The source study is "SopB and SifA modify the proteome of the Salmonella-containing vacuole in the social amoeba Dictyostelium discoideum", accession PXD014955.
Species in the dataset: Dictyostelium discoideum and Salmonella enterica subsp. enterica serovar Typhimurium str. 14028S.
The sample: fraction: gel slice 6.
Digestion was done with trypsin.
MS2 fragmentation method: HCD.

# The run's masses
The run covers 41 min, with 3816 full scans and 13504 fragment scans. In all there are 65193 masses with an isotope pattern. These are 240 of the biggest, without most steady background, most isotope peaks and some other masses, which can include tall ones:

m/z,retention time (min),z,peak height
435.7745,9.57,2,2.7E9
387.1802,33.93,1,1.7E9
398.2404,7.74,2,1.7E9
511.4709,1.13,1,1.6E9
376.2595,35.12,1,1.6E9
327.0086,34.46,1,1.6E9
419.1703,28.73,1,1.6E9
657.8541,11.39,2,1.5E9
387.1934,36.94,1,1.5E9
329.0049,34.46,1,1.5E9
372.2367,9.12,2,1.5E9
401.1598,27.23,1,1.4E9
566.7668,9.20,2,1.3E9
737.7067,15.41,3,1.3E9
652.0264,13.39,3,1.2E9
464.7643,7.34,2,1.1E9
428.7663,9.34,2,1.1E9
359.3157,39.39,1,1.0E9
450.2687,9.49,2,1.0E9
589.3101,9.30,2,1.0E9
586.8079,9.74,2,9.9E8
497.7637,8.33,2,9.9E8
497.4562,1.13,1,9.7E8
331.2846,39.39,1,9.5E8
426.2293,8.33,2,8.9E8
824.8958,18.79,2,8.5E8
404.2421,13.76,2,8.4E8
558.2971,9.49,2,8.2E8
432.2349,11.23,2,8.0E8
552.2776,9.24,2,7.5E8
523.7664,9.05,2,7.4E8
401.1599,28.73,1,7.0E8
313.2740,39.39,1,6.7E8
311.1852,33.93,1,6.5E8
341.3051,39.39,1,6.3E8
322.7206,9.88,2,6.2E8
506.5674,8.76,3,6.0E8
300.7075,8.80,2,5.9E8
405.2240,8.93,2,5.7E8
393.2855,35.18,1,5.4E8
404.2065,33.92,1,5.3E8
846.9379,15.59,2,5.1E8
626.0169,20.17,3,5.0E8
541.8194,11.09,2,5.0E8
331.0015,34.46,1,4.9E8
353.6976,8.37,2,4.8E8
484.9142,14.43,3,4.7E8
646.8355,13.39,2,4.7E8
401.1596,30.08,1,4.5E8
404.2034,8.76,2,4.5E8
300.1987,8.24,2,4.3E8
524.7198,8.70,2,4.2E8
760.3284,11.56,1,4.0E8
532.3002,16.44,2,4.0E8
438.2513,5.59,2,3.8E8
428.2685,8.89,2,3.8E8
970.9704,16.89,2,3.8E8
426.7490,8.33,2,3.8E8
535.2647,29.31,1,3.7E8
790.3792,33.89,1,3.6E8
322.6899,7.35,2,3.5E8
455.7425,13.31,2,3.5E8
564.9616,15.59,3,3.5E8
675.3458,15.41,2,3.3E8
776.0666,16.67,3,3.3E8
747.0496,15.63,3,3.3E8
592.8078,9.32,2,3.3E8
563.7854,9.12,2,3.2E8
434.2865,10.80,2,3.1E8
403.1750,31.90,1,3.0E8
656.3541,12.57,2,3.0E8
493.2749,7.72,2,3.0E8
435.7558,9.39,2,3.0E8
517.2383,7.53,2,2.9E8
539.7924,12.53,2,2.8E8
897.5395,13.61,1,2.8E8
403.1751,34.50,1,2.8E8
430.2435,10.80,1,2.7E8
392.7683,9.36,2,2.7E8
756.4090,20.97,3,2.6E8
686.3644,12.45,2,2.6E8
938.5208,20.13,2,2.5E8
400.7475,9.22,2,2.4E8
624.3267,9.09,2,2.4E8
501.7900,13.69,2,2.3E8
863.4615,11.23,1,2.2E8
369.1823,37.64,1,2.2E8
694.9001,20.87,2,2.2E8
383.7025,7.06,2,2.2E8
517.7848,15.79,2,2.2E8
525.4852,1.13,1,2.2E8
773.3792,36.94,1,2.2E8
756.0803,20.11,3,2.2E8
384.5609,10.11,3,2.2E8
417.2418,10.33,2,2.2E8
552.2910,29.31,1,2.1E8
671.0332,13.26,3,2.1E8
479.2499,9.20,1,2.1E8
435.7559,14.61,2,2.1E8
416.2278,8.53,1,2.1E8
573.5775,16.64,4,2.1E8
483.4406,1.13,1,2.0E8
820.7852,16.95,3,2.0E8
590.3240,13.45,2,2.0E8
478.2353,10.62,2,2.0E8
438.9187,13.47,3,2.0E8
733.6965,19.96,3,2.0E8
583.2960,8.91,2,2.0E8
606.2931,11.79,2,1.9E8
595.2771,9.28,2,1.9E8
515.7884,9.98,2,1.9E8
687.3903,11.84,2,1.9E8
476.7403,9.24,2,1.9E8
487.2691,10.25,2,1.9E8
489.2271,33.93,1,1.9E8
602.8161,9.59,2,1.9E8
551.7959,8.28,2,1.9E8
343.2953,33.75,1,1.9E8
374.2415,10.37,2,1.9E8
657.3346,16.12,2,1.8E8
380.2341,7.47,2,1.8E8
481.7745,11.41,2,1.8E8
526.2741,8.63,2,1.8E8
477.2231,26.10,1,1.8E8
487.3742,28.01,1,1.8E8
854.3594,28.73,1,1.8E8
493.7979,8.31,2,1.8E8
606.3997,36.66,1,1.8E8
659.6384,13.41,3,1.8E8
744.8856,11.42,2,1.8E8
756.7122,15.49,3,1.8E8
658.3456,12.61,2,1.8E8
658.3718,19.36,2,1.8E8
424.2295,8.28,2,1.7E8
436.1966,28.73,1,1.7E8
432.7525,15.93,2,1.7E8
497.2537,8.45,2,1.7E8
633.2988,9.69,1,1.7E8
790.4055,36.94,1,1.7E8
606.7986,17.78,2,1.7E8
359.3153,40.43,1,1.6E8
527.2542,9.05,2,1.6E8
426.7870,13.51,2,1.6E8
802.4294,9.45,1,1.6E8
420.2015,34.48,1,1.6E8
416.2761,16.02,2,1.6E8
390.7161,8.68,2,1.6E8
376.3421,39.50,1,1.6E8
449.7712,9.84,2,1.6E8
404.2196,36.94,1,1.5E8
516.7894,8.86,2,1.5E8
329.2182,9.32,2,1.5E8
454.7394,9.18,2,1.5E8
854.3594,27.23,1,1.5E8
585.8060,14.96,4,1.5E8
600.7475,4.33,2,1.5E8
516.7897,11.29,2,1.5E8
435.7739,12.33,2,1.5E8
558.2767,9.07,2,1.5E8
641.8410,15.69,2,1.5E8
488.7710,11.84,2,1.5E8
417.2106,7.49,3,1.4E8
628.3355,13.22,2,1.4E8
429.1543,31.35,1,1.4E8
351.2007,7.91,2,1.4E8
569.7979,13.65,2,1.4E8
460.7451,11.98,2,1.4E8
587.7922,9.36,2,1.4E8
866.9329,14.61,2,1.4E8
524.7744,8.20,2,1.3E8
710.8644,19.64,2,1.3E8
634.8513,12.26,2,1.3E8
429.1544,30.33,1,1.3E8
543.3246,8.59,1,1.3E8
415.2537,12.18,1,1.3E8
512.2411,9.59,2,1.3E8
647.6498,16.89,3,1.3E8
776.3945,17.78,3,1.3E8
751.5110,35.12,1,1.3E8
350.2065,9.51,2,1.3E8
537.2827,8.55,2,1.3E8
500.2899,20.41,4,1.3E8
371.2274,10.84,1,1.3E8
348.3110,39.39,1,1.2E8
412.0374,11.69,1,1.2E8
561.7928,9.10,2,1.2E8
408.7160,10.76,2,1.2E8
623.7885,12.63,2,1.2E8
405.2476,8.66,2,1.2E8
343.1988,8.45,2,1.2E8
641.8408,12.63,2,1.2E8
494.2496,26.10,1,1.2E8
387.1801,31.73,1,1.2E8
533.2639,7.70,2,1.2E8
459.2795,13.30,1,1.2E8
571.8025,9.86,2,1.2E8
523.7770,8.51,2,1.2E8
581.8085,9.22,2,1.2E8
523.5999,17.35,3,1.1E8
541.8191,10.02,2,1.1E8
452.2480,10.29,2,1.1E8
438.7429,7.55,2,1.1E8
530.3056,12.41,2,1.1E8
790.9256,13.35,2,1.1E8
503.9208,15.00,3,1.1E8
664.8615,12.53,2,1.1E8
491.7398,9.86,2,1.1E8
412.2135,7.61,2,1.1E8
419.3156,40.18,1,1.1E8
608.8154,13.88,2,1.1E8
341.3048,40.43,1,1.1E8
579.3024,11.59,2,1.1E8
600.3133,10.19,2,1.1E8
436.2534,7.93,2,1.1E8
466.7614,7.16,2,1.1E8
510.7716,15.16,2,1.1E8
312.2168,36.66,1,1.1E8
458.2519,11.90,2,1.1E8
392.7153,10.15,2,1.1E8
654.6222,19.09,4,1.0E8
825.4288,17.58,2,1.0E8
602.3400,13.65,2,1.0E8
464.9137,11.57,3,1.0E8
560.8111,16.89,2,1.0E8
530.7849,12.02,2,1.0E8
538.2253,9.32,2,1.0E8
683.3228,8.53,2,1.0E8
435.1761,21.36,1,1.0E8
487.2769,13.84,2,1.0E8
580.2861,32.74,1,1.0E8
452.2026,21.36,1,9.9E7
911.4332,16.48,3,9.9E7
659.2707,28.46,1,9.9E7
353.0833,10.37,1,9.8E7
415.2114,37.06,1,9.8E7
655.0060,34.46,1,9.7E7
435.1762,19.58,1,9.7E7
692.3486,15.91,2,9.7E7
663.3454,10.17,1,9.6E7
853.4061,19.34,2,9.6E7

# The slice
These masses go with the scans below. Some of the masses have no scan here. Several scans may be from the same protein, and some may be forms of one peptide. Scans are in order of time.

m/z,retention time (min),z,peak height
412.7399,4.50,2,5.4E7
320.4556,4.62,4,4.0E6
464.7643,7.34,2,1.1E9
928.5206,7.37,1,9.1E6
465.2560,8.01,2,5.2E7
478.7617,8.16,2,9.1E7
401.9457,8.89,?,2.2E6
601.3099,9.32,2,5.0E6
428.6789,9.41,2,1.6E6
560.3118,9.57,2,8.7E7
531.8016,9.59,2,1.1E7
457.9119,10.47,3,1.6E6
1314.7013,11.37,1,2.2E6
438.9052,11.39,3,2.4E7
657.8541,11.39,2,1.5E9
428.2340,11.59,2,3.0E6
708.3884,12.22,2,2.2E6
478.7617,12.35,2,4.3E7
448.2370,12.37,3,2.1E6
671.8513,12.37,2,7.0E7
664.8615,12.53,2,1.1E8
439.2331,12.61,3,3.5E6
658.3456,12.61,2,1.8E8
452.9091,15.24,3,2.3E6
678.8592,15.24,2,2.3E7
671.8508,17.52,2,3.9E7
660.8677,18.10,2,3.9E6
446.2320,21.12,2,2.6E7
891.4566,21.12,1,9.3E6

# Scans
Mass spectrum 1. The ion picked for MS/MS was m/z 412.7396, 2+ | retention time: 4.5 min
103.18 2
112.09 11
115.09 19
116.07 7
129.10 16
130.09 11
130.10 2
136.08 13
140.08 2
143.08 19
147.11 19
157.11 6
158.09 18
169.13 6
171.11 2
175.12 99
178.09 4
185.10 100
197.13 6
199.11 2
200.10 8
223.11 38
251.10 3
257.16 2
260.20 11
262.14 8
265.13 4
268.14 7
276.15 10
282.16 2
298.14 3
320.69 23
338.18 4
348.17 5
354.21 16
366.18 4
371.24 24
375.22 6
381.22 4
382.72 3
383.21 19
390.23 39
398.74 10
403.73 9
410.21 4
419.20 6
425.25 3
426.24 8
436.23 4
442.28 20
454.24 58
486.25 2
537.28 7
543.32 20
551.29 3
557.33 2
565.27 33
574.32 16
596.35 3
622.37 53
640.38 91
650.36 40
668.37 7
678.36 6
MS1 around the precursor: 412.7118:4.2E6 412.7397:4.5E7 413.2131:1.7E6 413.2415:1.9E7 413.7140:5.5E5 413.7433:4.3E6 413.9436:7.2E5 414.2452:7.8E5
Assignments: 175.12 -> y1 +R, 371.24 -> y3 +PV, 442.28 -> y4 +A, 543.32 -> y5 +T, 640.38 -> y6 +P, 320.69 -> y6^2+, 185.10 -> b1 +[Formyl]-R, 282.16 -> b2 +P, 454.24 -> b4 +TA, 551.29 -> b5 +P, 276.15 -> b5^2+, 650.36 -> b6 +V, 158.09 -> y1-17, 257.16 -> y2-17, 354.21 -> y3-17, 425.25 -> y4-17, 622.37 -> y6-18, 265.13 -> b2-17, 366.18 -> b3-17, 436.23 -> b4-18, 157.11 -> a1, 426.24 -> a4, 403.73 -> prec-18^2+, 169.13 -> int. PV-28, 171.11 -> int. PT-28, 197.13 -> int. PV, 199.11 -> int. PT, 112.09 -> immonium R-17
Best match: [Formyl]-RPTAPVR, 0.85
From: Large ribosomal subunit protein uL4 (rpl4, Q54Z69)

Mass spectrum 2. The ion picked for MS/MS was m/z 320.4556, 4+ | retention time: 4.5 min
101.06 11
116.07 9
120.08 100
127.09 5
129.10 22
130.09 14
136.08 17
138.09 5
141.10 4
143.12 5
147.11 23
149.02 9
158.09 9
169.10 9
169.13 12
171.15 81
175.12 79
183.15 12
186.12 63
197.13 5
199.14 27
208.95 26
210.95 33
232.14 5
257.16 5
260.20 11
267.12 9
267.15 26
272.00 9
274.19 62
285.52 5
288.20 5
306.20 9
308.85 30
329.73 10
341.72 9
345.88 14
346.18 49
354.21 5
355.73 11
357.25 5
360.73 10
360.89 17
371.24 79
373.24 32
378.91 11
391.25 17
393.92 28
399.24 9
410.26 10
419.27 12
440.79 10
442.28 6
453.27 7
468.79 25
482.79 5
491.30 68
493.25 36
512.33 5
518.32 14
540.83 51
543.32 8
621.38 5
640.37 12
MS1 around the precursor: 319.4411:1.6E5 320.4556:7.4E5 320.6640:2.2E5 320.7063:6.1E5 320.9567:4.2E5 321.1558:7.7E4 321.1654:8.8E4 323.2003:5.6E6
Against scan 1, this peptide measures about 454.33 Da heavier. The peaks in common include scan 1's y1, y3, y4, y5 and y6.
Assignments: 175.12 -> y1 +R, 274.19 -> y2 +V, 371.24 -> y3 +P, 186.12 -> y3^2+, 442.28 -> y4 +A, 543.32 -> y5 +T, 640.37 -> y6 +P, 491.30 -> y8^2+ +K[Carbamidomethyl]R, 540.83 -> y9^2+ +V, 360.89 -> y9^3+, 393.92 -> y10^3+ +V, 199.14 -> b2 +VV, 419.27 -> b7^2+, 158.09 -> y1-17, 257.16 -> y2-17, 354.21 -> y3-17, 482.79 -> y8-17^2+, 410.26 -> b7-18^2+, 171.15 -> a2, 141.10 -> int. AP-28, 169.10 -> int. AP, 169.13 -> int. PV-28, 197.13 -> int. PV
Best match: VVVK[Carbamidomethyl]RPTAPVR, 0.70
From: Large ribosomal subunit protein uL4 (rpl4, Q54Z69), if the peptide is right

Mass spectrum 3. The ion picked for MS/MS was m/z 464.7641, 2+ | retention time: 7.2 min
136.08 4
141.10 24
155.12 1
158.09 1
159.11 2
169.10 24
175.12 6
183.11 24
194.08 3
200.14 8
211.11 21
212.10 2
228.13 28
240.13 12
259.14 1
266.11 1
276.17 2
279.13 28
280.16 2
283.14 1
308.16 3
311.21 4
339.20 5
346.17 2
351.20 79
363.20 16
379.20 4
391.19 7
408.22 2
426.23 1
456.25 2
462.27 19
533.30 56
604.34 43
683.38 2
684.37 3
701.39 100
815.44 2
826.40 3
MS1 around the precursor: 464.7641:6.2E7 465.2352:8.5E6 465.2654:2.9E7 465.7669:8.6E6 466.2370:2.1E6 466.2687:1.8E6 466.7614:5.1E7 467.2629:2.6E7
Assignments: 175.12 -> y1 +R, 276.17 -> y2 +T, 363.20 -> y3 +S, 462.27 -> y4 +V, 533.30 -> y5 +A, 604.34 -> y6 +A, 701.39 -> y7 +P, 351.20 -> y7^2+, 815.44 -> y8 +N, 408.22 -> y8^2+, 228.13 -> b2 +LN, 158.09 -> y1-17, 259.14 -> y2-17, 346.17 -> y3-17, 683.38 -> y7-18, 684.37 -> y7-17, 211.11 -> b2-17, 308.16 -> b3-17, 379.20 -> b4-17, 200.14 -> a2, 456.25 -> prec-17^2+, 141.10 -> int. PA-28, 169.10 -> int. PA, 240.13 -> int. PAA, 283.14 -> int. NPA, 339.20 -> int. PAAV, 426.23 -> int. PAAVS
Best match: LNPAAVSTR, 0.99
From: Large ribosomal subunit protein uL4 (rpl4, Q54Z69)

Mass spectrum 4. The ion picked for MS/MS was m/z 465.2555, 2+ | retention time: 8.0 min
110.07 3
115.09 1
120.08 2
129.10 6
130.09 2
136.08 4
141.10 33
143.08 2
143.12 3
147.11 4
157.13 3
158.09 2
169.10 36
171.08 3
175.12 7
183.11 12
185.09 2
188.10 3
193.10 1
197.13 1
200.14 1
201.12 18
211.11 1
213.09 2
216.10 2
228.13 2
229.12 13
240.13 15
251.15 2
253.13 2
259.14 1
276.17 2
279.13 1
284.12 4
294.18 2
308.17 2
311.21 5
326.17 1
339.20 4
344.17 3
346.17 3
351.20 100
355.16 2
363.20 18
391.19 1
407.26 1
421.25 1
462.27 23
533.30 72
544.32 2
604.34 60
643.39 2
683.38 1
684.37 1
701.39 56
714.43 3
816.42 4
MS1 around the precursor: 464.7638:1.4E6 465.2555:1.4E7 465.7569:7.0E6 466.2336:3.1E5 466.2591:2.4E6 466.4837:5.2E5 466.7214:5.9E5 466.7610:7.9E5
Relative to scan 3, this peptide measures about 0.98 Da heavier. Recurring here: scan 3's y1, y2, y3, y4, y5, y6, y7 and y7^2+. Moved by the same mass: scan 3's b2 to 229.12, y8 to 816.42.
Assignments: 175.12 -> y1 +R, 276.17 -> y2 +T, 363.20 -> y3 +S, 462.27 -> y4 +V, 533.30 -> y5 +A, 604.34 -> y6 +A, 701.39 -> y7 +P, 351.20 -> y7^2+, 816.42 -> y8 +N[Deamidated], 229.12 -> b2 +LN[Deamidated], 326.17 -> b3 +P, 158.09 -> y1-17, 259.14 -> y2-17, 346.17 -> y3-17, 683.38 -> y7-18, 684.37 -> y7-17, 211.11 -> b2-18, 201.12 -> a2, 115.09 -> int. AA-28, 141.10 -> int. PA-28, 143.08 -> int. AA, 169.10 -> int. PA, 185.09 -> int. N[Deamidated]P-28, 213.09 -> int. N[Deamidated]P, 240.13 -> int. PAA, 284.12 -> int. N[Deamidated]PA, 339.20 -> int. PAAV, 355.16 -> int. N[Deamidated]PAA
Best match: LN[Deamidated]PAAVSTR, 0.99
From: Large ribosomal subunit protein uL4 (rpl4, Q54Z69)

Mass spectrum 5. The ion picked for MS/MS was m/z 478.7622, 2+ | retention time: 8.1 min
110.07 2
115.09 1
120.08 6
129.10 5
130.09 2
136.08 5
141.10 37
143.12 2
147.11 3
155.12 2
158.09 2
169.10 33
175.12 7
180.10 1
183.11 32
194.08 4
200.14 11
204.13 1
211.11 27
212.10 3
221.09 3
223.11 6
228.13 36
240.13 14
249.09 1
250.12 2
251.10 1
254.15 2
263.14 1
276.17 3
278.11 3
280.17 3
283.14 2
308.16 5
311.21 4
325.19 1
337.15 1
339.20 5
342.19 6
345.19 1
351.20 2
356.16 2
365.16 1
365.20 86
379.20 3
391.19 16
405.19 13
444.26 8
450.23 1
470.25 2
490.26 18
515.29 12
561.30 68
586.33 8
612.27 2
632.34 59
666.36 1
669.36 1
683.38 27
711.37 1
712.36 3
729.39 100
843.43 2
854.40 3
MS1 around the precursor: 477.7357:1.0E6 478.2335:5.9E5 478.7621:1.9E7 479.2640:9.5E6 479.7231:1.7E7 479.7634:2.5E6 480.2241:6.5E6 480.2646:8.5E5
Against scan 3, the neutral mass is about 28.00 Da heavier. The peaks in common include that scan's b2, y1 and y2. Moved by the same mass: that scan's y3 to 391.19, y4 to 490.26, y5 to 561.30, y6 to 632.34, y7 to 729.39.
Assignments: 175.12 -> y1 +R, 276.17 -> y2 +T, 391.19 -> y3 +S[Formyl], 490.26 -> y4 +V, 561.30 -> y5 +A, 632.34 -> y6 +A, 729.39 -> y7 +P, 365.20 -> y7^2+, 843.43 -> y8 +N, 228.13 -> b2 +LN, 325.19 -> b3 +P, 158.09 -> y1-17, 711.37 -> y7-18, 712.36 -> y7-17, 211.11 -> b2-17, 308.16 -> b3-17, 379.20 -> b4-17, 450.23 -> b5-17, 200.14 -> a2, 470.25 -> prec-17^2+, 141.10 -> int. PA-28, 169.10 -> int. PA, 212.10 -> int. NP, 240.13 -> int. PAA, 283.14 -> int. NPA, 339.20 -> int. PAAV
Best match: LNPAAVS[Formyl]TR, 0.85
From: Large ribosomal subunit protein uL4 (rpl4, Q54Z69)

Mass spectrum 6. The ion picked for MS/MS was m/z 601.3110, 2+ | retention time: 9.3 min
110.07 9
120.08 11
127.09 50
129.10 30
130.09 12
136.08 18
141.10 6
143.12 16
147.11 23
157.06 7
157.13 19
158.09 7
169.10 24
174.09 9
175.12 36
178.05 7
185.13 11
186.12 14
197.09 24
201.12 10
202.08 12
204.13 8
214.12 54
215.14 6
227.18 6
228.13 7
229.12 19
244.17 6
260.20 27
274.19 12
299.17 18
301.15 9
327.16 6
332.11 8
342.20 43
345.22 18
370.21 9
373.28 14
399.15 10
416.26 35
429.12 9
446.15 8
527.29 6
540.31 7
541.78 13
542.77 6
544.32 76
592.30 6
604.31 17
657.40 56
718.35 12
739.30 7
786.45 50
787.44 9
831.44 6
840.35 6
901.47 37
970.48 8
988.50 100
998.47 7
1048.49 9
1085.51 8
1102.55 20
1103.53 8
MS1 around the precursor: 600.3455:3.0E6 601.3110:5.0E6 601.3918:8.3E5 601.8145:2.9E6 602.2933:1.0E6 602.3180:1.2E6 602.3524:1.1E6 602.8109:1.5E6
Assignments: 175.12 -> y1 +R, 274.19 -> y2 +V, 345.22 -> y3 +A, 416.26 -> y4 +A, 544.32 -> y5 +Q, 657.40 -> y6 +I, 786.45 -> y7 +E, 901.47 -> y8 +D, 988.50 -> y9 +S, 1102.55 -> y10 +N, 214.12 -> b2 +VN, 301.15 -> b3 +S, 158.09 -> y1-17, 527.29 -> y5-17, 542.77 -> y10-18^2+, 197.09 -> b2-17, 399.15 -> b4-17, 186.12 -> a2, 592.30 -> prec-18^2+, 174.09 -> int. NS-28, 202.08 -> int. NS, 332.11 -> int. SDE, 370.21 -> int. QAAV, 446.15 -> int. NSDE
Best match: VNSDEIQAAVR, 0.99
From: Large ribosomal subunit protein uL4 (rpl4, Q54Z69)

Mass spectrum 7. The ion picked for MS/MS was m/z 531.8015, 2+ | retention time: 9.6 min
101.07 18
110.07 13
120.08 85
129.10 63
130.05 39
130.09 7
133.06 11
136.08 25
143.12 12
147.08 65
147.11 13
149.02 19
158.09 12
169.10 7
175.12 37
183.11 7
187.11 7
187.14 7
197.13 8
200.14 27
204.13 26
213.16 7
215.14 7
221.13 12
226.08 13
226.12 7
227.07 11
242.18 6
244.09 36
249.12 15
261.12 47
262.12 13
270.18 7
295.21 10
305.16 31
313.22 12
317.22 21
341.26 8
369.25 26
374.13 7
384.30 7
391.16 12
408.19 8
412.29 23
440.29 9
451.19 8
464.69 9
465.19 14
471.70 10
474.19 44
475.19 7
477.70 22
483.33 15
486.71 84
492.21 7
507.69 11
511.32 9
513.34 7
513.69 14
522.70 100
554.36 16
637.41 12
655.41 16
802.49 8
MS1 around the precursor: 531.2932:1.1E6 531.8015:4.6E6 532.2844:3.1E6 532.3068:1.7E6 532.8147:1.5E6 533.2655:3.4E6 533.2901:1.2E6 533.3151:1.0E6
Assignments: 147.08 -> y1 +Q, 261.12 -> y2 +N, 408.19 -> y3 +F, 200.14 -> b2 +AK, 313.22 -> b3 +L, 412.29 -> b4 +V, 483.33 -> b5 +A, 554.36 -> b6 +A, 655.41 -> b7 +T, 802.49 -> b8 +F, 130.05 -> y1-17, 244.09 -> y2-17, 391.16 -> y3-17, 492.21 -> y4-17, 183.11 -> b2-17, 295.21 -> b3-18, 637.41 -> b7-18, 341.26 -> int. KLV, 101.07 -> immonium Q, 120.08 -> immonium F
Best match: AKLVAATFNQ, 0.99
From: Large ribosomal subunit protein uL4 (rpl4, Q54Z69)

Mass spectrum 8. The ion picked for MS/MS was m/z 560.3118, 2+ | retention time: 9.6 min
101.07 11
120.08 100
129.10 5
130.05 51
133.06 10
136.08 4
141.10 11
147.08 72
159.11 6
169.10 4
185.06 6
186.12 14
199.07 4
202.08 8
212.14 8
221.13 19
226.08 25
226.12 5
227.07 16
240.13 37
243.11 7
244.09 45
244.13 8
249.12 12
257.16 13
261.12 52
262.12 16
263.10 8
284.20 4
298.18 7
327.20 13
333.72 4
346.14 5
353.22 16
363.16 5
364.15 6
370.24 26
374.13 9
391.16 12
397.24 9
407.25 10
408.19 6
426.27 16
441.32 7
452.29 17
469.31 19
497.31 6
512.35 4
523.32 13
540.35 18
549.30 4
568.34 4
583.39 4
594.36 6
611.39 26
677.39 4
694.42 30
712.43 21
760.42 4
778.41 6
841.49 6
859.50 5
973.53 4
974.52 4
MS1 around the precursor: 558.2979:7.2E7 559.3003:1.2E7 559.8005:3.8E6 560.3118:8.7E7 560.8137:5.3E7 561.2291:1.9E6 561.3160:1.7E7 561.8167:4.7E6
Compared with scan 7, this peptide measures about 57.02 Da heavier. Shared peaks include scan 7's y1, y2 and y3. Moved by the same mass: scan 7's b2 to 257.16, b3 to 370.24, b4 to 469.31, b5 to 540.35, b6 to 611.39.
Assignments: 147.08 -> y1 +Q, 261.12 -> y2 +N, 408.19 -> y3 +F, 257.16 -> b2 +[Carbamidomethyl]-AK, 370.24 -> b3 +L, 469.31 -> b4 +V, 540.35 -> b5 +A, 611.39 -> b6 +A, 712.43 -> b7 +T, 859.50 -> b8 +F, 130.05 -> y1-17, 243.11 -> y2-18, 244.09 -> y2-17, 391.16 -> y3-17, 974.52 -> y9-17, 240.13 -> b2-17, 353.22 -> b3-17, 452.29 -> b4-17, 523.32 -> b5-17, 594.36 -> b6-17, 694.42 -> b7-18, 841.49 -> b8-18, 101.07 -> a1, 512.35 -> a5, 583.39 -> a6, 221.13 -> int. TF-28, 244.13 -> int. AAT, 249.12 -> int. TF, 262.12 -> int. FN, 284.20 -> int. LVA, 363.16 -> int. TFN, 120.08 -> immonium F
Best match: [Carbamidomethyl]-AKLVAATFNQ, 0.70
From: Large ribosomal subunit protein uL4 (rpl4, Q54Z69), if the peptide is right

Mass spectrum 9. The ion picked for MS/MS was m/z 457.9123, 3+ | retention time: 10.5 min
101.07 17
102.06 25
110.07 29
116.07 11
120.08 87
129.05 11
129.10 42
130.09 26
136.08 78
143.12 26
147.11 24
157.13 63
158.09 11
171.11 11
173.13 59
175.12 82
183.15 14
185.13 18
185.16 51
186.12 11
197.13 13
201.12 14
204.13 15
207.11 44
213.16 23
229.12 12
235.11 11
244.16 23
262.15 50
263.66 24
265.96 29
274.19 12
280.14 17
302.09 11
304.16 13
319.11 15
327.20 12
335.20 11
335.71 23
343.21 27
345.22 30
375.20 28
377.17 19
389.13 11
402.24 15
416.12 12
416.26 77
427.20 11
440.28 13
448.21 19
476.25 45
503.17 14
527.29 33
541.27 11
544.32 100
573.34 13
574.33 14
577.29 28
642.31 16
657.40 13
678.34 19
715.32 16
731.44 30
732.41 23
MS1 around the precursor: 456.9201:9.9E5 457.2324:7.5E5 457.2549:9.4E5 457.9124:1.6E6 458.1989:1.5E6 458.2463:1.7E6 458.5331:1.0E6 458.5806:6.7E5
Assignments: 175.12 -> y1 +R, 274.19 -> y2 +V, 345.22 -> y3 +A, 416.26 -> y4 +A, 544.32 -> y5 +Q, 657.40 -> y6 +I, 213.16 -> b2 +LV, 327.20 -> b3 +N, 715.32 -> b6 +SD[Carbamidomethyl]E, 158.09 -> y1-17, 527.29 -> y5-17, 185.16 -> a2, 389.13 -> int. SD[Carbamidomethyl]E, 503.17 -> int. NSD[Carbamidomethyl]E, 101.07 -> immonium Q, 102.06 -> immonium E
Best match: LVNSD[Carbamidomethyl]EIQAAVR, 0.35; alternatively LVNSDE[Carbamidomethyl]IQAAVR, 0.30; alternatively [Carbamidomethyl]-LVNSDEIQAAVR, 0.10
Positional isomers that this scan does not fully resolve.
From: Large ribosomal subunit protein uL4 (rpl4, Q54Z69), if the peptide is right

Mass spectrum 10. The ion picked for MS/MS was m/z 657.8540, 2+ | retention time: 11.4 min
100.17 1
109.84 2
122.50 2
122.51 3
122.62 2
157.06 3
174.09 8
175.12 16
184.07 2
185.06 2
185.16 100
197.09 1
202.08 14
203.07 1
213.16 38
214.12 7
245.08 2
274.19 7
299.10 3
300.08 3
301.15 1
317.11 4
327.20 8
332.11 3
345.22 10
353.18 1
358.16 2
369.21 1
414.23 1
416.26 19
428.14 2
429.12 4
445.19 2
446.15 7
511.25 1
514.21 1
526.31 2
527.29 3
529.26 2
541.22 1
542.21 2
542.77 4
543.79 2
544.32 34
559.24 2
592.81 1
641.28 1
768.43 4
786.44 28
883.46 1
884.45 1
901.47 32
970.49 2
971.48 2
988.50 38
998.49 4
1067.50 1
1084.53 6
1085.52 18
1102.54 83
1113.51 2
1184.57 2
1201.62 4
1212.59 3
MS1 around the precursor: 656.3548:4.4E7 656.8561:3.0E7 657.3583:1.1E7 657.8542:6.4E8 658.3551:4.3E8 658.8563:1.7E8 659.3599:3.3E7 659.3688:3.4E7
Compared with scan 6, the neutral mass is about 113.09 Da heavier. The peaks in common include scan 6's y2, y3, y4, y5, y7, y8, y9 and y10. Moved by the same mass: scan 6's b2 to 327.20 (b3 here), b3 to 414.23 (b4 here).
Assignments: 175.12 -> y1 +R, 274.19 -> y2 +V, 345.22 -> y3 +A, 416.26 -> y4 +A, 544.32 -> y5 +Q, 786.44 -> y7 +EI, 901.47 -> y8 +D, 988.50 -> y9 +S, 1102.54 -> y10 +N, 1201.62 -> y11 +V, 213.16 -> b2 +LV, 327.20 -> b3 +N, 414.23 -> b4 +S, 529.26 -> b5 +D, 527.29 -> y5-17, 768.43 -> y7-18, 883.46 -> y8-18, 971.48 -> y9-17, 1084.53 -> y10-18, 1085.52 -> y10-17, 542.77 -> y10-18^2+, 511.25 -> b5-18, 641.28 -> b6-17, 185.16 -> a2, 174.09 -> int. NS-28, 184.07 -> int. NS-18, 185.06 -> int. SD-18, 202.08 -> int. NS, 203.07 -> int. SD, 214.12 -> int. VN, 245.08 -> int. DE, 299.10 -> int. NSD-18, 301.15 -> int. VNS, 317.11 -> int. NSD, 332.11 -> int. SDE, 358.16 -> int. DEI, 445.19 -> int. SDEI, 446.15 -> int. NSDE
Best match: LVNSDEIQAAVR, 0.99
From: Large ribosomal subunit protein uL4 (rpl4, Q54Z69)

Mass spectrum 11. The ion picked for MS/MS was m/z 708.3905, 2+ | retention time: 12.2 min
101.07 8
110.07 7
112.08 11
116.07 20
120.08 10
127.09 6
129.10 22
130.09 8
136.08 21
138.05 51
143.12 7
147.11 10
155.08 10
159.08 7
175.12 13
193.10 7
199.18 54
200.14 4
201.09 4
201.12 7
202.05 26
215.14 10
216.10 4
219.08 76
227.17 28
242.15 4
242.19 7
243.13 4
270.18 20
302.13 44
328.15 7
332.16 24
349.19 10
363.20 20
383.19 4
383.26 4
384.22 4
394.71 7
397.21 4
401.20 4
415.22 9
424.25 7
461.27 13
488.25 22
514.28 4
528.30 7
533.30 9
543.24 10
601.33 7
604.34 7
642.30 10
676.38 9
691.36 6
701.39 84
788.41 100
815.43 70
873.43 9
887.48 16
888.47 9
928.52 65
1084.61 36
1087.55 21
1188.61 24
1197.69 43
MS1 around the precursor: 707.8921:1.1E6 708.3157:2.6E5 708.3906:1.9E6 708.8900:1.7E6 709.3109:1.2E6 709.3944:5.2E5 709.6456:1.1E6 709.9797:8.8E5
Relative to scan 3, the neutral mass is about 487.25 Da heavier. The peaks in common include that scan's y1, y3, y5, y6, y7 and y8.
Assignments: 175.12 -> y1 +R, 363.20 -> y3 +ST, 533.30 -> y5 +AV, 604.34 -> y6 +A, 701.39 -> y7 +P, 815.43 -> y8 +N, 928.52 -> y9 +L, 1084.61 -> y10 +K[Formyl], 1197.69 -> y11 +I, 219.08 -> b2 +AM[Oxidation], 332.16 -> b3 +I, 488.25 -> b4 +K[Formyl], 601.33 -> b5 +L, 155.08 -> b2-64, 424.25 -> b4-64, 349.19 -> b6-18^2+, 242.15 -> int. AAV, 242.19 -> int. IK[Formyl]-28, 270.18 -> int. IK[Formyl], 383.26 -> int. IK[Formyl]L, 384.22 -> int. K[Formyl]LN
Best match: AM[Oxidation]IK[Formyl]LNPAAVSTR, 0.90
From: Large ribosomal subunit protein uL4 (rpl4, Q54Z69)

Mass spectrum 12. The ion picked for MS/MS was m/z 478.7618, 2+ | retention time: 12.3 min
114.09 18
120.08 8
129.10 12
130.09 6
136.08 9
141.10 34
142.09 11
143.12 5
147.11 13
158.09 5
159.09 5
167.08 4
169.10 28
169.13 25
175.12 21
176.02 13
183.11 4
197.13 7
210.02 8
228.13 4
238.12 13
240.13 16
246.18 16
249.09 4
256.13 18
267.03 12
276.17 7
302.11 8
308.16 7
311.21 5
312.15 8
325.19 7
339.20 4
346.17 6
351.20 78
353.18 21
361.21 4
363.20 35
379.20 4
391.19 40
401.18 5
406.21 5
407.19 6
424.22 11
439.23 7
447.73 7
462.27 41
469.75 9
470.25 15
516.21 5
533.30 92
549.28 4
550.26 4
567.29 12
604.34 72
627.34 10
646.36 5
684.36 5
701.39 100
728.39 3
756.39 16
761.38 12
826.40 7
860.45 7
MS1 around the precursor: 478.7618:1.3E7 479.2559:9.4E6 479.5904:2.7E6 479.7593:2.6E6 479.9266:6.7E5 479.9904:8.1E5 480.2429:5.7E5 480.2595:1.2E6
Against scan 3, this peptide measures about 28.00 Da heavier. Recurring here: scan 3's y1, y2, y3, y4, y5, y6, y7 and y7^2+. Shifted by that mass: scan 3's b2 to 256.13.
Assignments: 175.12 -> y1 +R, 276.17 -> y2 +T, 363.20 -> y3 +S, 462.27 -> y4 +V, 533.30 -> y5 +A, 604.34 -> y6 +A, 701.39 -> y7 +P, 351.20 -> y7^2+, 142.09 -> b1 +[Formyl]-L, 256.13 -> b2 +N, 353.18 -> b3 +P, 424.22 -> b4 +A, 158.09 -> y1-17, 346.17 -> y3-17, 684.36 -> y7-17, 238.12 -> b2-18, 406.21 -> b4-18, 407.19 -> b4-17, 114.09 -> a1, 228.13 -> a2, 325.19 -> a3, 469.75 -> prec-18^2+, 470.25 -> prec-17^2+, 141.10 -> int. PA-28, 169.10 -> int. PA, 240.13 -> int. PAA, 339.20 -> int. PAAV
Best match: [Formyl]-LNPAAVSTR, 0.70
From: Large ribosomal subunit protein uL4 (rpl4, Q54Z69), if the peptide is right

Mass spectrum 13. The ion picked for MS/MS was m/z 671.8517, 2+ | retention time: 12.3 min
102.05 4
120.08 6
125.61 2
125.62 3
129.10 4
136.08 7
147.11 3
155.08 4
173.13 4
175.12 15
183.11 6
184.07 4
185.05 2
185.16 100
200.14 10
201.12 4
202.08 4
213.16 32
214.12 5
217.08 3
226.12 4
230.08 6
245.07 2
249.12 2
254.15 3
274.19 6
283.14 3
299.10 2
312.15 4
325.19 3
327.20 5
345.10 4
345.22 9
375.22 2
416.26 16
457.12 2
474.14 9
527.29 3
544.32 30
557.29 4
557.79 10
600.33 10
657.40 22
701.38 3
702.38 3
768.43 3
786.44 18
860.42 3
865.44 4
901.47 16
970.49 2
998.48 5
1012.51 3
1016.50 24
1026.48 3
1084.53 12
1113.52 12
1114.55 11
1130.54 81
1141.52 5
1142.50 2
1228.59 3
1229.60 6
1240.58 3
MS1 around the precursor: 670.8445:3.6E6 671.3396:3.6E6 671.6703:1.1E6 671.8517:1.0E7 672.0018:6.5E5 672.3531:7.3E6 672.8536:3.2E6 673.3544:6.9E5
Relative to scan 10, this peptide measures about 28.00 Da heavier. The peaks in common include that scan's b3, y1, y2, y3, y4, y5, y7 and y8. Moved by the same mass: scan 10's y9 to 1016.50, y10 to 1130.54, y11 to 1229.60.
Assignments: 175.12 -> y1 +R, 274.19 -> y2 +V, 345.22 -> y3 +A, 416.26 -> y4 +A, 544.32 -> y5 +Q, 657.40 -> y6 +I, 786.44 -> y7 +E, 901.47 -> y8 +D, 1016.50 -> y9 +S[Formyl], 1130.54 -> y10 +N, 1229.60 -> y11 +V, 213.16 -> b2 +LV, 327.20 -> b3 +N, 998.48 -> b9, 527.29 -> y5-17, 768.43 -> y7-18, 1113.52 -> y10-17, 185.16 -> a2, 202.08 -> int. NS[Formyl]-28, 214.12 -> int. VN, 217.08 -> int. DE-28, 230.08 -> int. NS[Formyl], 245.07 -> int. DE, 345.10 -> int. NS[Formyl]D, 474.14 -> int. NS[Formyl]DE, 102.05 -> immonium E
Best match: LVNS[Formyl]DEIQAAVR, 0.90
From: Large ribosomal subunit protein uL4 (rpl4, Q54Z69)

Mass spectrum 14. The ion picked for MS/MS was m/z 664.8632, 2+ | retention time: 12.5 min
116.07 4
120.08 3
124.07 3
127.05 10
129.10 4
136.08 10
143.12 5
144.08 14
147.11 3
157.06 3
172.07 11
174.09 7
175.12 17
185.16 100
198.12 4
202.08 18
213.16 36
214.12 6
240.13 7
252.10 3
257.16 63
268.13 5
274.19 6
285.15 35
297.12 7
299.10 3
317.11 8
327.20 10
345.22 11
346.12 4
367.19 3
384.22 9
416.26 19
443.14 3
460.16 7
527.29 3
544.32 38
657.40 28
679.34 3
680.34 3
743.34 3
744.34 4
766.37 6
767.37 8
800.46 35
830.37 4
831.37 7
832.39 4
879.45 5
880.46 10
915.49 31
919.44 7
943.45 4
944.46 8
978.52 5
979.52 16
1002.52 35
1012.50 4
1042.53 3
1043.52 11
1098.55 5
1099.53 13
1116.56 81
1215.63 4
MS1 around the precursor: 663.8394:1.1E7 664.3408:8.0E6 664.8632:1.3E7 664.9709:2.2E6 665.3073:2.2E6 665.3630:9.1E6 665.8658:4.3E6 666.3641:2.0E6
Relative to scan 10, this peptide measures about 14.02 Da heavier. Recurring here: that scan's b2, b3, y1, y2, y3, y4 and y5. Moved by the same mass: that scan's y7 to 800.46, y8 to 915.49, y9 to 1002.52, y10 to 1116.56, y11 to 1215.63.
Assignments: 175.12 -> y1 +R, 274.19 -> y2 +V, 345.22 -> y3 +A, 416.26 -> y4 +A, 544.32 -> y5 +Q, 657.40 -> y6 +I, 800.46 -> y7 +E[Methyl], 915.49 -> y8 +D, 1002.52 -> y9 +S, 1116.56 -> y10 +N, 1215.63 -> y11 +V, 213.16 -> b2 +LV, 327.20 -> b3 +N, 257.16 -> y2-17, 527.29 -> y5-17, 1098.55 -> y10-18, 1099.53 -> y10-17, 185.16 -> a2, 174.09 -> int. NS-28, 202.08 -> int. NS, 214.12 -> int. VN, 299.10 -> int. NSD-18, 317.11 -> int. NSD, 346.12 -> int. SDE[Methyl], 384.22 -> int. IQAA, 460.16 -> int. NSDE[Methyl]
Best match: LVNSDE[Methyl]IQAAVR, 0.90
From: Large ribosomal subunit protein uL4 (rpl4, Q54Z69)

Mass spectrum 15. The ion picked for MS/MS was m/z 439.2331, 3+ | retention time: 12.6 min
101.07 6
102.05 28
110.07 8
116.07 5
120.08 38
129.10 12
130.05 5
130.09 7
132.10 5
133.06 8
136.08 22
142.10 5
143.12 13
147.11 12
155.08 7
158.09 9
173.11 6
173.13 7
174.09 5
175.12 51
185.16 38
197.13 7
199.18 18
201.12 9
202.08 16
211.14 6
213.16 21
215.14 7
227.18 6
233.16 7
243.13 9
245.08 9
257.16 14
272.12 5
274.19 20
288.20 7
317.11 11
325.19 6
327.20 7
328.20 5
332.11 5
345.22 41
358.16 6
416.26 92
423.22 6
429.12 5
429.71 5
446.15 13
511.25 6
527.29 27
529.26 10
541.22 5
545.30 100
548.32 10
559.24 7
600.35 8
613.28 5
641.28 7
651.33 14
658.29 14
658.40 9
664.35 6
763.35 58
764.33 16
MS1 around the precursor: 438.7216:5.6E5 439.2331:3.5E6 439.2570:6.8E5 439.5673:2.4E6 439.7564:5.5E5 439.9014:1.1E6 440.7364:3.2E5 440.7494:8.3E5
Compared with scan 10, this peptide measures about 0.98 Da heavier. The peaks in common include scan 10's b2, b3, b5, y1, y2, y3 and y4. Shifted by that mass: that scan's y5 to 545.30.
Assignments: 175.12 -> y1 +R, 274.19 -> y2 +V, 345.22 -> y3 +A, 173.11 -> y3^2+, 416.26 -> y4 +A, 545.30 -> y5 +Q[Deamidated], 213.16 -> b2 +LV, 327.20 -> b3 +N, 529.26 -> b5 +SD, 158.09 -> y1-17, 257.16 -> y2-17, 328.20 -> y3-17, 511.25 -> b5-18, 641.28 -> b6-17, 185.16 -> a2, 174.09 -> int. NS-28, 202.08 -> int. NS, 215.14 -> int. EI-28, 243.13 -> int. EI, 245.08 -> int. DE, 272.12 -> int. Q[Deamidated]AA, 317.11 -> int. NSD, 332.11 -> int. SDE, 358.16 -> int. DEI, 446.15 -> int. NSDE, 102.05 -> immonium E
Best match: LVNSDEIQ[Deamidated]AAVR, 0.99
From: Large ribosomal subunit protein uL4 (rpl4, Q54Z69)

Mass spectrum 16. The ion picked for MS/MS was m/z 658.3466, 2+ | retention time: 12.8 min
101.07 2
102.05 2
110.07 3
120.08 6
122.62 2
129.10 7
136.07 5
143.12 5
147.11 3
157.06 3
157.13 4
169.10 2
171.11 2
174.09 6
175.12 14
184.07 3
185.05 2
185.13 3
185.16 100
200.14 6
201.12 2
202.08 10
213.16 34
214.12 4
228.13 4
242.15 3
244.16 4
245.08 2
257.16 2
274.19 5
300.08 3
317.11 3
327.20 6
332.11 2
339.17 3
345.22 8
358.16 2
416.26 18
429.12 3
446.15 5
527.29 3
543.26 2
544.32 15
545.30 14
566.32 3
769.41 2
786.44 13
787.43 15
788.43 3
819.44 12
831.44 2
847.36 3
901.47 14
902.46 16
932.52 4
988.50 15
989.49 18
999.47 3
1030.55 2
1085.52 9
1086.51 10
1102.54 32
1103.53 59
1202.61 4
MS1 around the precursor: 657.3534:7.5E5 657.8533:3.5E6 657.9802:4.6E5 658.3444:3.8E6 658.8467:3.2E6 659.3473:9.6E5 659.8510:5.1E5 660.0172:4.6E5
The same neutral mass as scan 15, in a different charge state and at about the same time. Shared peaks include scan 15's b2, b3, y1, y2, y3, y4 and y5.
Assignments: 175.12 -> y1 +R, 274.19 -> y2 +V, 345.22 -> y3 +A, 416.26 -> y4 +A, 545.30 -> y5 +Q[Deamidated], 787.43 -> y7 +EI, 902.46 -> y8 +D, 989.49 -> y9 +S, 1103.53 -> y10 +N, 1202.61 -> y11 +V, 213.16 -> b2 +LV, 327.20 -> b3 +N, 257.16 -> y2-17, 769.41 -> y7-18, 1085.52 -> y10-18, 1086.51 -> y10-17, 543.26 -> y10-18^2+, 185.16 -> a2, 143.12 -> int. AV-28, 171.11 -> int. AV, 174.09 -> int. NS-28, 184.07 -> int. NS-18, 202.08 -> int. NS, 214.12 -> int. VN, 242.15 -> int. AAV, 245.08 -> int. DE, 317.11 -> int. NSD, 332.11 -> int. SDE, 358.16 -> int. DEI, 446.15 -> int. NSDE, 102.05 -> immonium E
Best match: LVNSDEIQ[Deamidated]AAVR, 0.90
From: Large ribosomal subunit protein uL4 (rpl4, Q54Z69)

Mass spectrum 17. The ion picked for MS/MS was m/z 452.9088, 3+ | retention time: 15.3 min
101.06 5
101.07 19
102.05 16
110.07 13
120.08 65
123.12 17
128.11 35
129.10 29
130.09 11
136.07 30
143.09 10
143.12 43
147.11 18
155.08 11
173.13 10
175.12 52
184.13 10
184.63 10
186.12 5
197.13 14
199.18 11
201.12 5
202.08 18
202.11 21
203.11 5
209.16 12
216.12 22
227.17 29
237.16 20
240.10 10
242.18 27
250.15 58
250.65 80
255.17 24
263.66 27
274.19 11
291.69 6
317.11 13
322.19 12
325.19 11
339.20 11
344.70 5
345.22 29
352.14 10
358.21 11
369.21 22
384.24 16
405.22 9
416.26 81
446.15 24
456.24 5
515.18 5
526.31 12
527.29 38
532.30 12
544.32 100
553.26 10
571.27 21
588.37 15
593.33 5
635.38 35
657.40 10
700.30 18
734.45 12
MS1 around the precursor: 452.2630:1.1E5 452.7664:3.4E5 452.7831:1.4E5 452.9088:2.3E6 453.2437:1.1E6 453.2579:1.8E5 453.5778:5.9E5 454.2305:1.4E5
Compared with scan 10, the neutral mass is about 42.01 Da heavier. The peaks in common include scan 10's y1, y2, y4 and y5. Shifted by that mass: that scan's b2 to 255.17, b3 to 369.21, b4 to 456.24, b5 to 571.27.
Assignments: 175.12 -> y1 +R, 274.19 -> y2 +V, 416.26 -> y4 +AA, 544.32 -> y5 +Q, 657.40 -> y6 +I, 255.17 -> b2 +[Acetyl]-LV, 369.21 -> b3 +N, 456.24 -> b4 +S, 571.27 -> b5 +D, 527.29 -> y5-17, 237.16 -> b2-18, 553.26 -> b5-18, 128.11 -> a1, 227.17 -> a2, 317.11 -> int. NSD, 446.15 -> int. NSDE, 101.07 -> immonium Q, 102.05 -> immonium E
Best match: [Acetyl]-LVNSDEIQAAVR, 0.85
From: Large ribosomal subunit protein uL4 (rpl4, Q54Z69)

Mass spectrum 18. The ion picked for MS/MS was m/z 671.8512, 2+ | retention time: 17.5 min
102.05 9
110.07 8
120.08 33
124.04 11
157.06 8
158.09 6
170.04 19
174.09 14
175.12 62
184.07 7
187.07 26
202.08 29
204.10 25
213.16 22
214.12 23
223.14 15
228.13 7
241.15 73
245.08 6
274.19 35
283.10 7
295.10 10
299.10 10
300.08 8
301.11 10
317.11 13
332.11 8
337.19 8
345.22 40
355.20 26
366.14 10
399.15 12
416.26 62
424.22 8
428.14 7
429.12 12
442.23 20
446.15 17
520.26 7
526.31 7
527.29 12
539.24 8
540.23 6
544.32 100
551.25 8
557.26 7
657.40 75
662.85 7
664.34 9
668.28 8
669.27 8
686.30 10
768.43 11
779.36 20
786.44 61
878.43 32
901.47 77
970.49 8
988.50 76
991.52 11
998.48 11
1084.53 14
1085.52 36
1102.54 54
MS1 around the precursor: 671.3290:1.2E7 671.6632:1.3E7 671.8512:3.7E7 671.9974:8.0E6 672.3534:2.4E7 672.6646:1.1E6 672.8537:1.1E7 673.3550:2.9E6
Same precursor as scan 13, but 5 min later. A modification may sit on another residue here, which would move the fragments between the two sites. Shared peaks include scan 13's y1, y2, y3, y4, y5, y6, y7 and y8.
Assignments: 175.12 -> y1 +R, 274.19 -> y2 +V, 345.22 -> y3 +A, 416.26 -> y4 +A, 544.32 -> y5 +Q, 657.40 -> y6 +I, 786.44 -> y7 +E, 901.47 -> y8 +D, 988.50 -> y9 +S, 1102.54 -> y10 +N, 241.15 -> b2 +[Formyl]-LV, 355.20 -> b3 +N, 442.23 -> b4 +S, 557.26 -> b5 +D, 686.30 -> b6 +E, 998.48 -> b9 +IQA, 158.09 -> y1-17, 527.29 -> y5-17, 768.43 -> y7-18, 970.49 -> y9-18, 1084.53 -> y10-18, 1085.52 -> y10-17, 223.14 -> b2-18, 337.19 -> b3-18, 424.22 -> b4-18, 539.24 -> b5-18, 668.28 -> b6-18, 669.27 -> b6-17, 213.16 -> a2, 174.09 -> int. NS-28, 184.07 -> int. NS-18, 202.08 -> int. NS, 214.12 -> int. VN, 245.08 -> int. DE, 299.10 -> int. NSD-18, 317.11 -> int. NSD, 332.11 -> int. SDE, 446.15 -> int. NSDE, 102.05 -> immonium E
Best match: [Formyl]-LVNSDEIQAAVR, 0.80
From: Large ribosomal subunit protein uL4 (rpl4, Q54Z69), if the peptide is right

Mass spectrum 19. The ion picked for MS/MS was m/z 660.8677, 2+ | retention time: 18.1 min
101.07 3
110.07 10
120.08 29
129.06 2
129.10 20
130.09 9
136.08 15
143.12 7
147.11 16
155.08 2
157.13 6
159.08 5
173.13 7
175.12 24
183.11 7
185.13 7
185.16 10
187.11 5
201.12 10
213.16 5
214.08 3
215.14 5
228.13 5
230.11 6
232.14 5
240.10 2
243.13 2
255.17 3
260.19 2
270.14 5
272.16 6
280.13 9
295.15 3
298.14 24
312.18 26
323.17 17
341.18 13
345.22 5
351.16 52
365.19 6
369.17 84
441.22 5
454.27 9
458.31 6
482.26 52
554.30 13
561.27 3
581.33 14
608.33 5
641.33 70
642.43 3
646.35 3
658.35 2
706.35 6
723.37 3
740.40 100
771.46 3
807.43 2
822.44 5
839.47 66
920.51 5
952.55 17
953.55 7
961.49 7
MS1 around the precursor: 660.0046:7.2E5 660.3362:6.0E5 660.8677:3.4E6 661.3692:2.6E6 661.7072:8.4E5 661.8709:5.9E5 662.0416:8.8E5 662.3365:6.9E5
Assignments: 175.12 -> y1 +R, 312.18 -> y2 +H, 441.22 -> y3 +E, 554.30 -> y4 +L, 641.33 -> y5 +S, 740.40 -> y6 +V, 839.47 -> y7 +V, 952.55 -> y8 +L, 298.14 -> b3 +[Gln->pyro-Glu]-QVS, 369.17 -> b4 +A, 482.26 -> b5 +L, 581.33 -> b6 +V, 295.15 -> y2-17, 822.44 -> y7-17, 280.13 -> b3-18, 351.16 -> b4-18, 183.11 -> a2, 270.14 -> a3, 341.18 -> a4, 454.27 -> a5, 157.13 -> int. AL-28, 159.08 -> int. SA, 173.13 -> int. SL-28, 185.13 -> int. AL, 185.16 -> int. LV-28, 187.11 -> int. VS, 201.12 -> int. SL, 213.16 -> int. LV, 215.14 -> int. LE-28, 243.13 -> int. LE, 272.16 -> int. SAL, 101.07 -> immonium Q, 110.07 -> immonium H
Best match: [Gln->pyro-Glu]-QVSALVVSLEHR, 0.99
From: Serine protease K12H4.7 (DDB_G0293014, Q54CF7)

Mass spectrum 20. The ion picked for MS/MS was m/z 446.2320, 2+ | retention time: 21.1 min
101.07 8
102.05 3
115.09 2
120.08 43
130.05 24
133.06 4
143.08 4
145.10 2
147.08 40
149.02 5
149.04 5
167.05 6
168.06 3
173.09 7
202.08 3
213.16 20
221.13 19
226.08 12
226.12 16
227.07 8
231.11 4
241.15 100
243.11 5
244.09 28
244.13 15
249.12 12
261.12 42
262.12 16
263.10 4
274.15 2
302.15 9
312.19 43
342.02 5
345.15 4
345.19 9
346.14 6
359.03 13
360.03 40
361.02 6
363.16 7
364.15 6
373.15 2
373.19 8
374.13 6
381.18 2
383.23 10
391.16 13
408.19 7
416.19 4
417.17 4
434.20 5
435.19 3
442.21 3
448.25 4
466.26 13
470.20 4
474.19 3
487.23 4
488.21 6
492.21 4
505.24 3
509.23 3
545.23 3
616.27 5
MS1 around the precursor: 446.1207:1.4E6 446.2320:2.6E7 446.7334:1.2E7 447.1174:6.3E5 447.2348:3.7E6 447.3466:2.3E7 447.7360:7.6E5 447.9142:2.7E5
Against scan 7, this peptide measures about 171.14 Da lighter. The peaks in common include scan 7's y1, y2 and y3. Shifted by that mass: that scan's b4 to 241.15 (b2 here), b5 to 312.19 (b3 here), b6 to 383.23 (b4 here).
Assignments: 147.08 -> y1 +Q, 261.12 -> y2 +N, 408.19 -> y3 +F, 509.23 -> y4 +T, 241.15 -> b2 +[Formyl]-LV, 312.19 -> b3 +A, 383.23 -> b4 +A, 130.05 -> y1-17, 243.11 -> y2-18, 244.09 -> y2-17, 391.16 -> y3-17, 492.21 -> y4-17, 466.26 -> b5-18, 213.16 -> a2, 115.09 -> int. AA-28, 143.08 -> int. AA, 145.10 -> int. AT-28, 173.09 -> int. AT, 221.13 -> int. TF-28, 226.12 -> int. AAT-18, 231.11 -> int. TF-18, 244.13 -> int. AAT, 249.12 -> int. TF, 262.12 -> int. FN, 345.15 -> int. TFN-18, 363.16 -> int. TFN, 434.20 -> int. ATFN, 101.07 -> immonium Q, 120.08 -> immonium F
Best match: [Formyl]-LVAATFNQ, 0.90
From: Large ribosomal subunit protein uL4 (rpl4, Q54Z69)

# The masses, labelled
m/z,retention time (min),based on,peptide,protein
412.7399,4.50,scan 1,[Formyl]-RPTAPVR,rpl4
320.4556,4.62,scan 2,VVVK[Carbamidomethyl]RPTAPVR (uncertain),"rpl4, if the peptide is right"
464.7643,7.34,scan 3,LNPAAVSTR,rpl4
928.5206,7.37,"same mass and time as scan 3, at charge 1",LNPAAVSTR,rpl4
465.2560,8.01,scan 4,LN[Deamidated]PAAVSTR,rpl4
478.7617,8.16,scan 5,LNPAAVS[Formyl]TR,rpl4
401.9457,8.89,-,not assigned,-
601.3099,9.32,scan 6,VNSDEIQAAVR,rpl4
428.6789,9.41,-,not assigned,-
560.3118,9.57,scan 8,[Carbamidomethyl]-AKLVAATFNQ (uncertain),"rpl4, if the peptide is right"
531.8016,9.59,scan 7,AKLVAATFNQ,rpl4
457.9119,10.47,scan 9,LVNSD[Carbamidomethyl]EIQAAVR (only a guess),"rpl4, if the peptide is right"
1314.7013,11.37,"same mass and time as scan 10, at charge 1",LVNSDEIQAAVR,rpl4
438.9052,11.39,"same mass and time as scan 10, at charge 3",LVNSDEIQAAVR,rpl4
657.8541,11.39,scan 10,LVNSDEIQAAVR,rpl4
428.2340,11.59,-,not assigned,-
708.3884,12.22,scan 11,AM[Oxidation]IK[Formyl]LNPAAVSTR,rpl4
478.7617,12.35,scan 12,[Formyl]-LNPAAVSTR (uncertain),"rpl4, if the peptide is right"
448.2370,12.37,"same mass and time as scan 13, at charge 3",LVNS[Formyl]DEIQAAVR,rpl4
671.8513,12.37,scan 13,LVNS[Formyl]DEIQAAVR,rpl4
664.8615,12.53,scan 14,LVNSDE[Methyl]IQAAVR,rpl4
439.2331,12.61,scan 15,LVNSDEIQ[Deamidated]AAVR,rpl4
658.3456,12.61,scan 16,LVNSDEIQ[Deamidated]AAVR,rpl4
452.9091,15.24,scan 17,[Acetyl]-LVNSDEIQAAVR,rpl4
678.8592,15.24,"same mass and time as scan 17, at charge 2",[Acetyl]-LVNSDEIQAAVR,rpl4
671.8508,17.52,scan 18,[Formyl]-LVNSDEIQAAVR (uncertain),"rpl4, if the peptide is right"
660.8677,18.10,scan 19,[Gln->pyro-Glu]-QVSALVVSLEHR,Serine protease K12H4.7 (Q54CF7)
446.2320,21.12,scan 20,[Formyl]-LVAATFNQ,rpl4
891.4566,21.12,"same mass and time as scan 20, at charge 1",[Formyl]-LVAATFNQ,rpl4

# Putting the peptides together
- Scans 1, 3, 4, 5, 6, 7, 10, 11, 13, 14, 15, 16, 17 and 20: 7 peptides of Large ribosomal subunit protein uL4 (rpl4, Q54Z69). These scans cover residues 291-302, 310-316, 326-338 and 360-369 of its 369 residues. Scans 2, 8, 9, 12 and 18 may belong here too.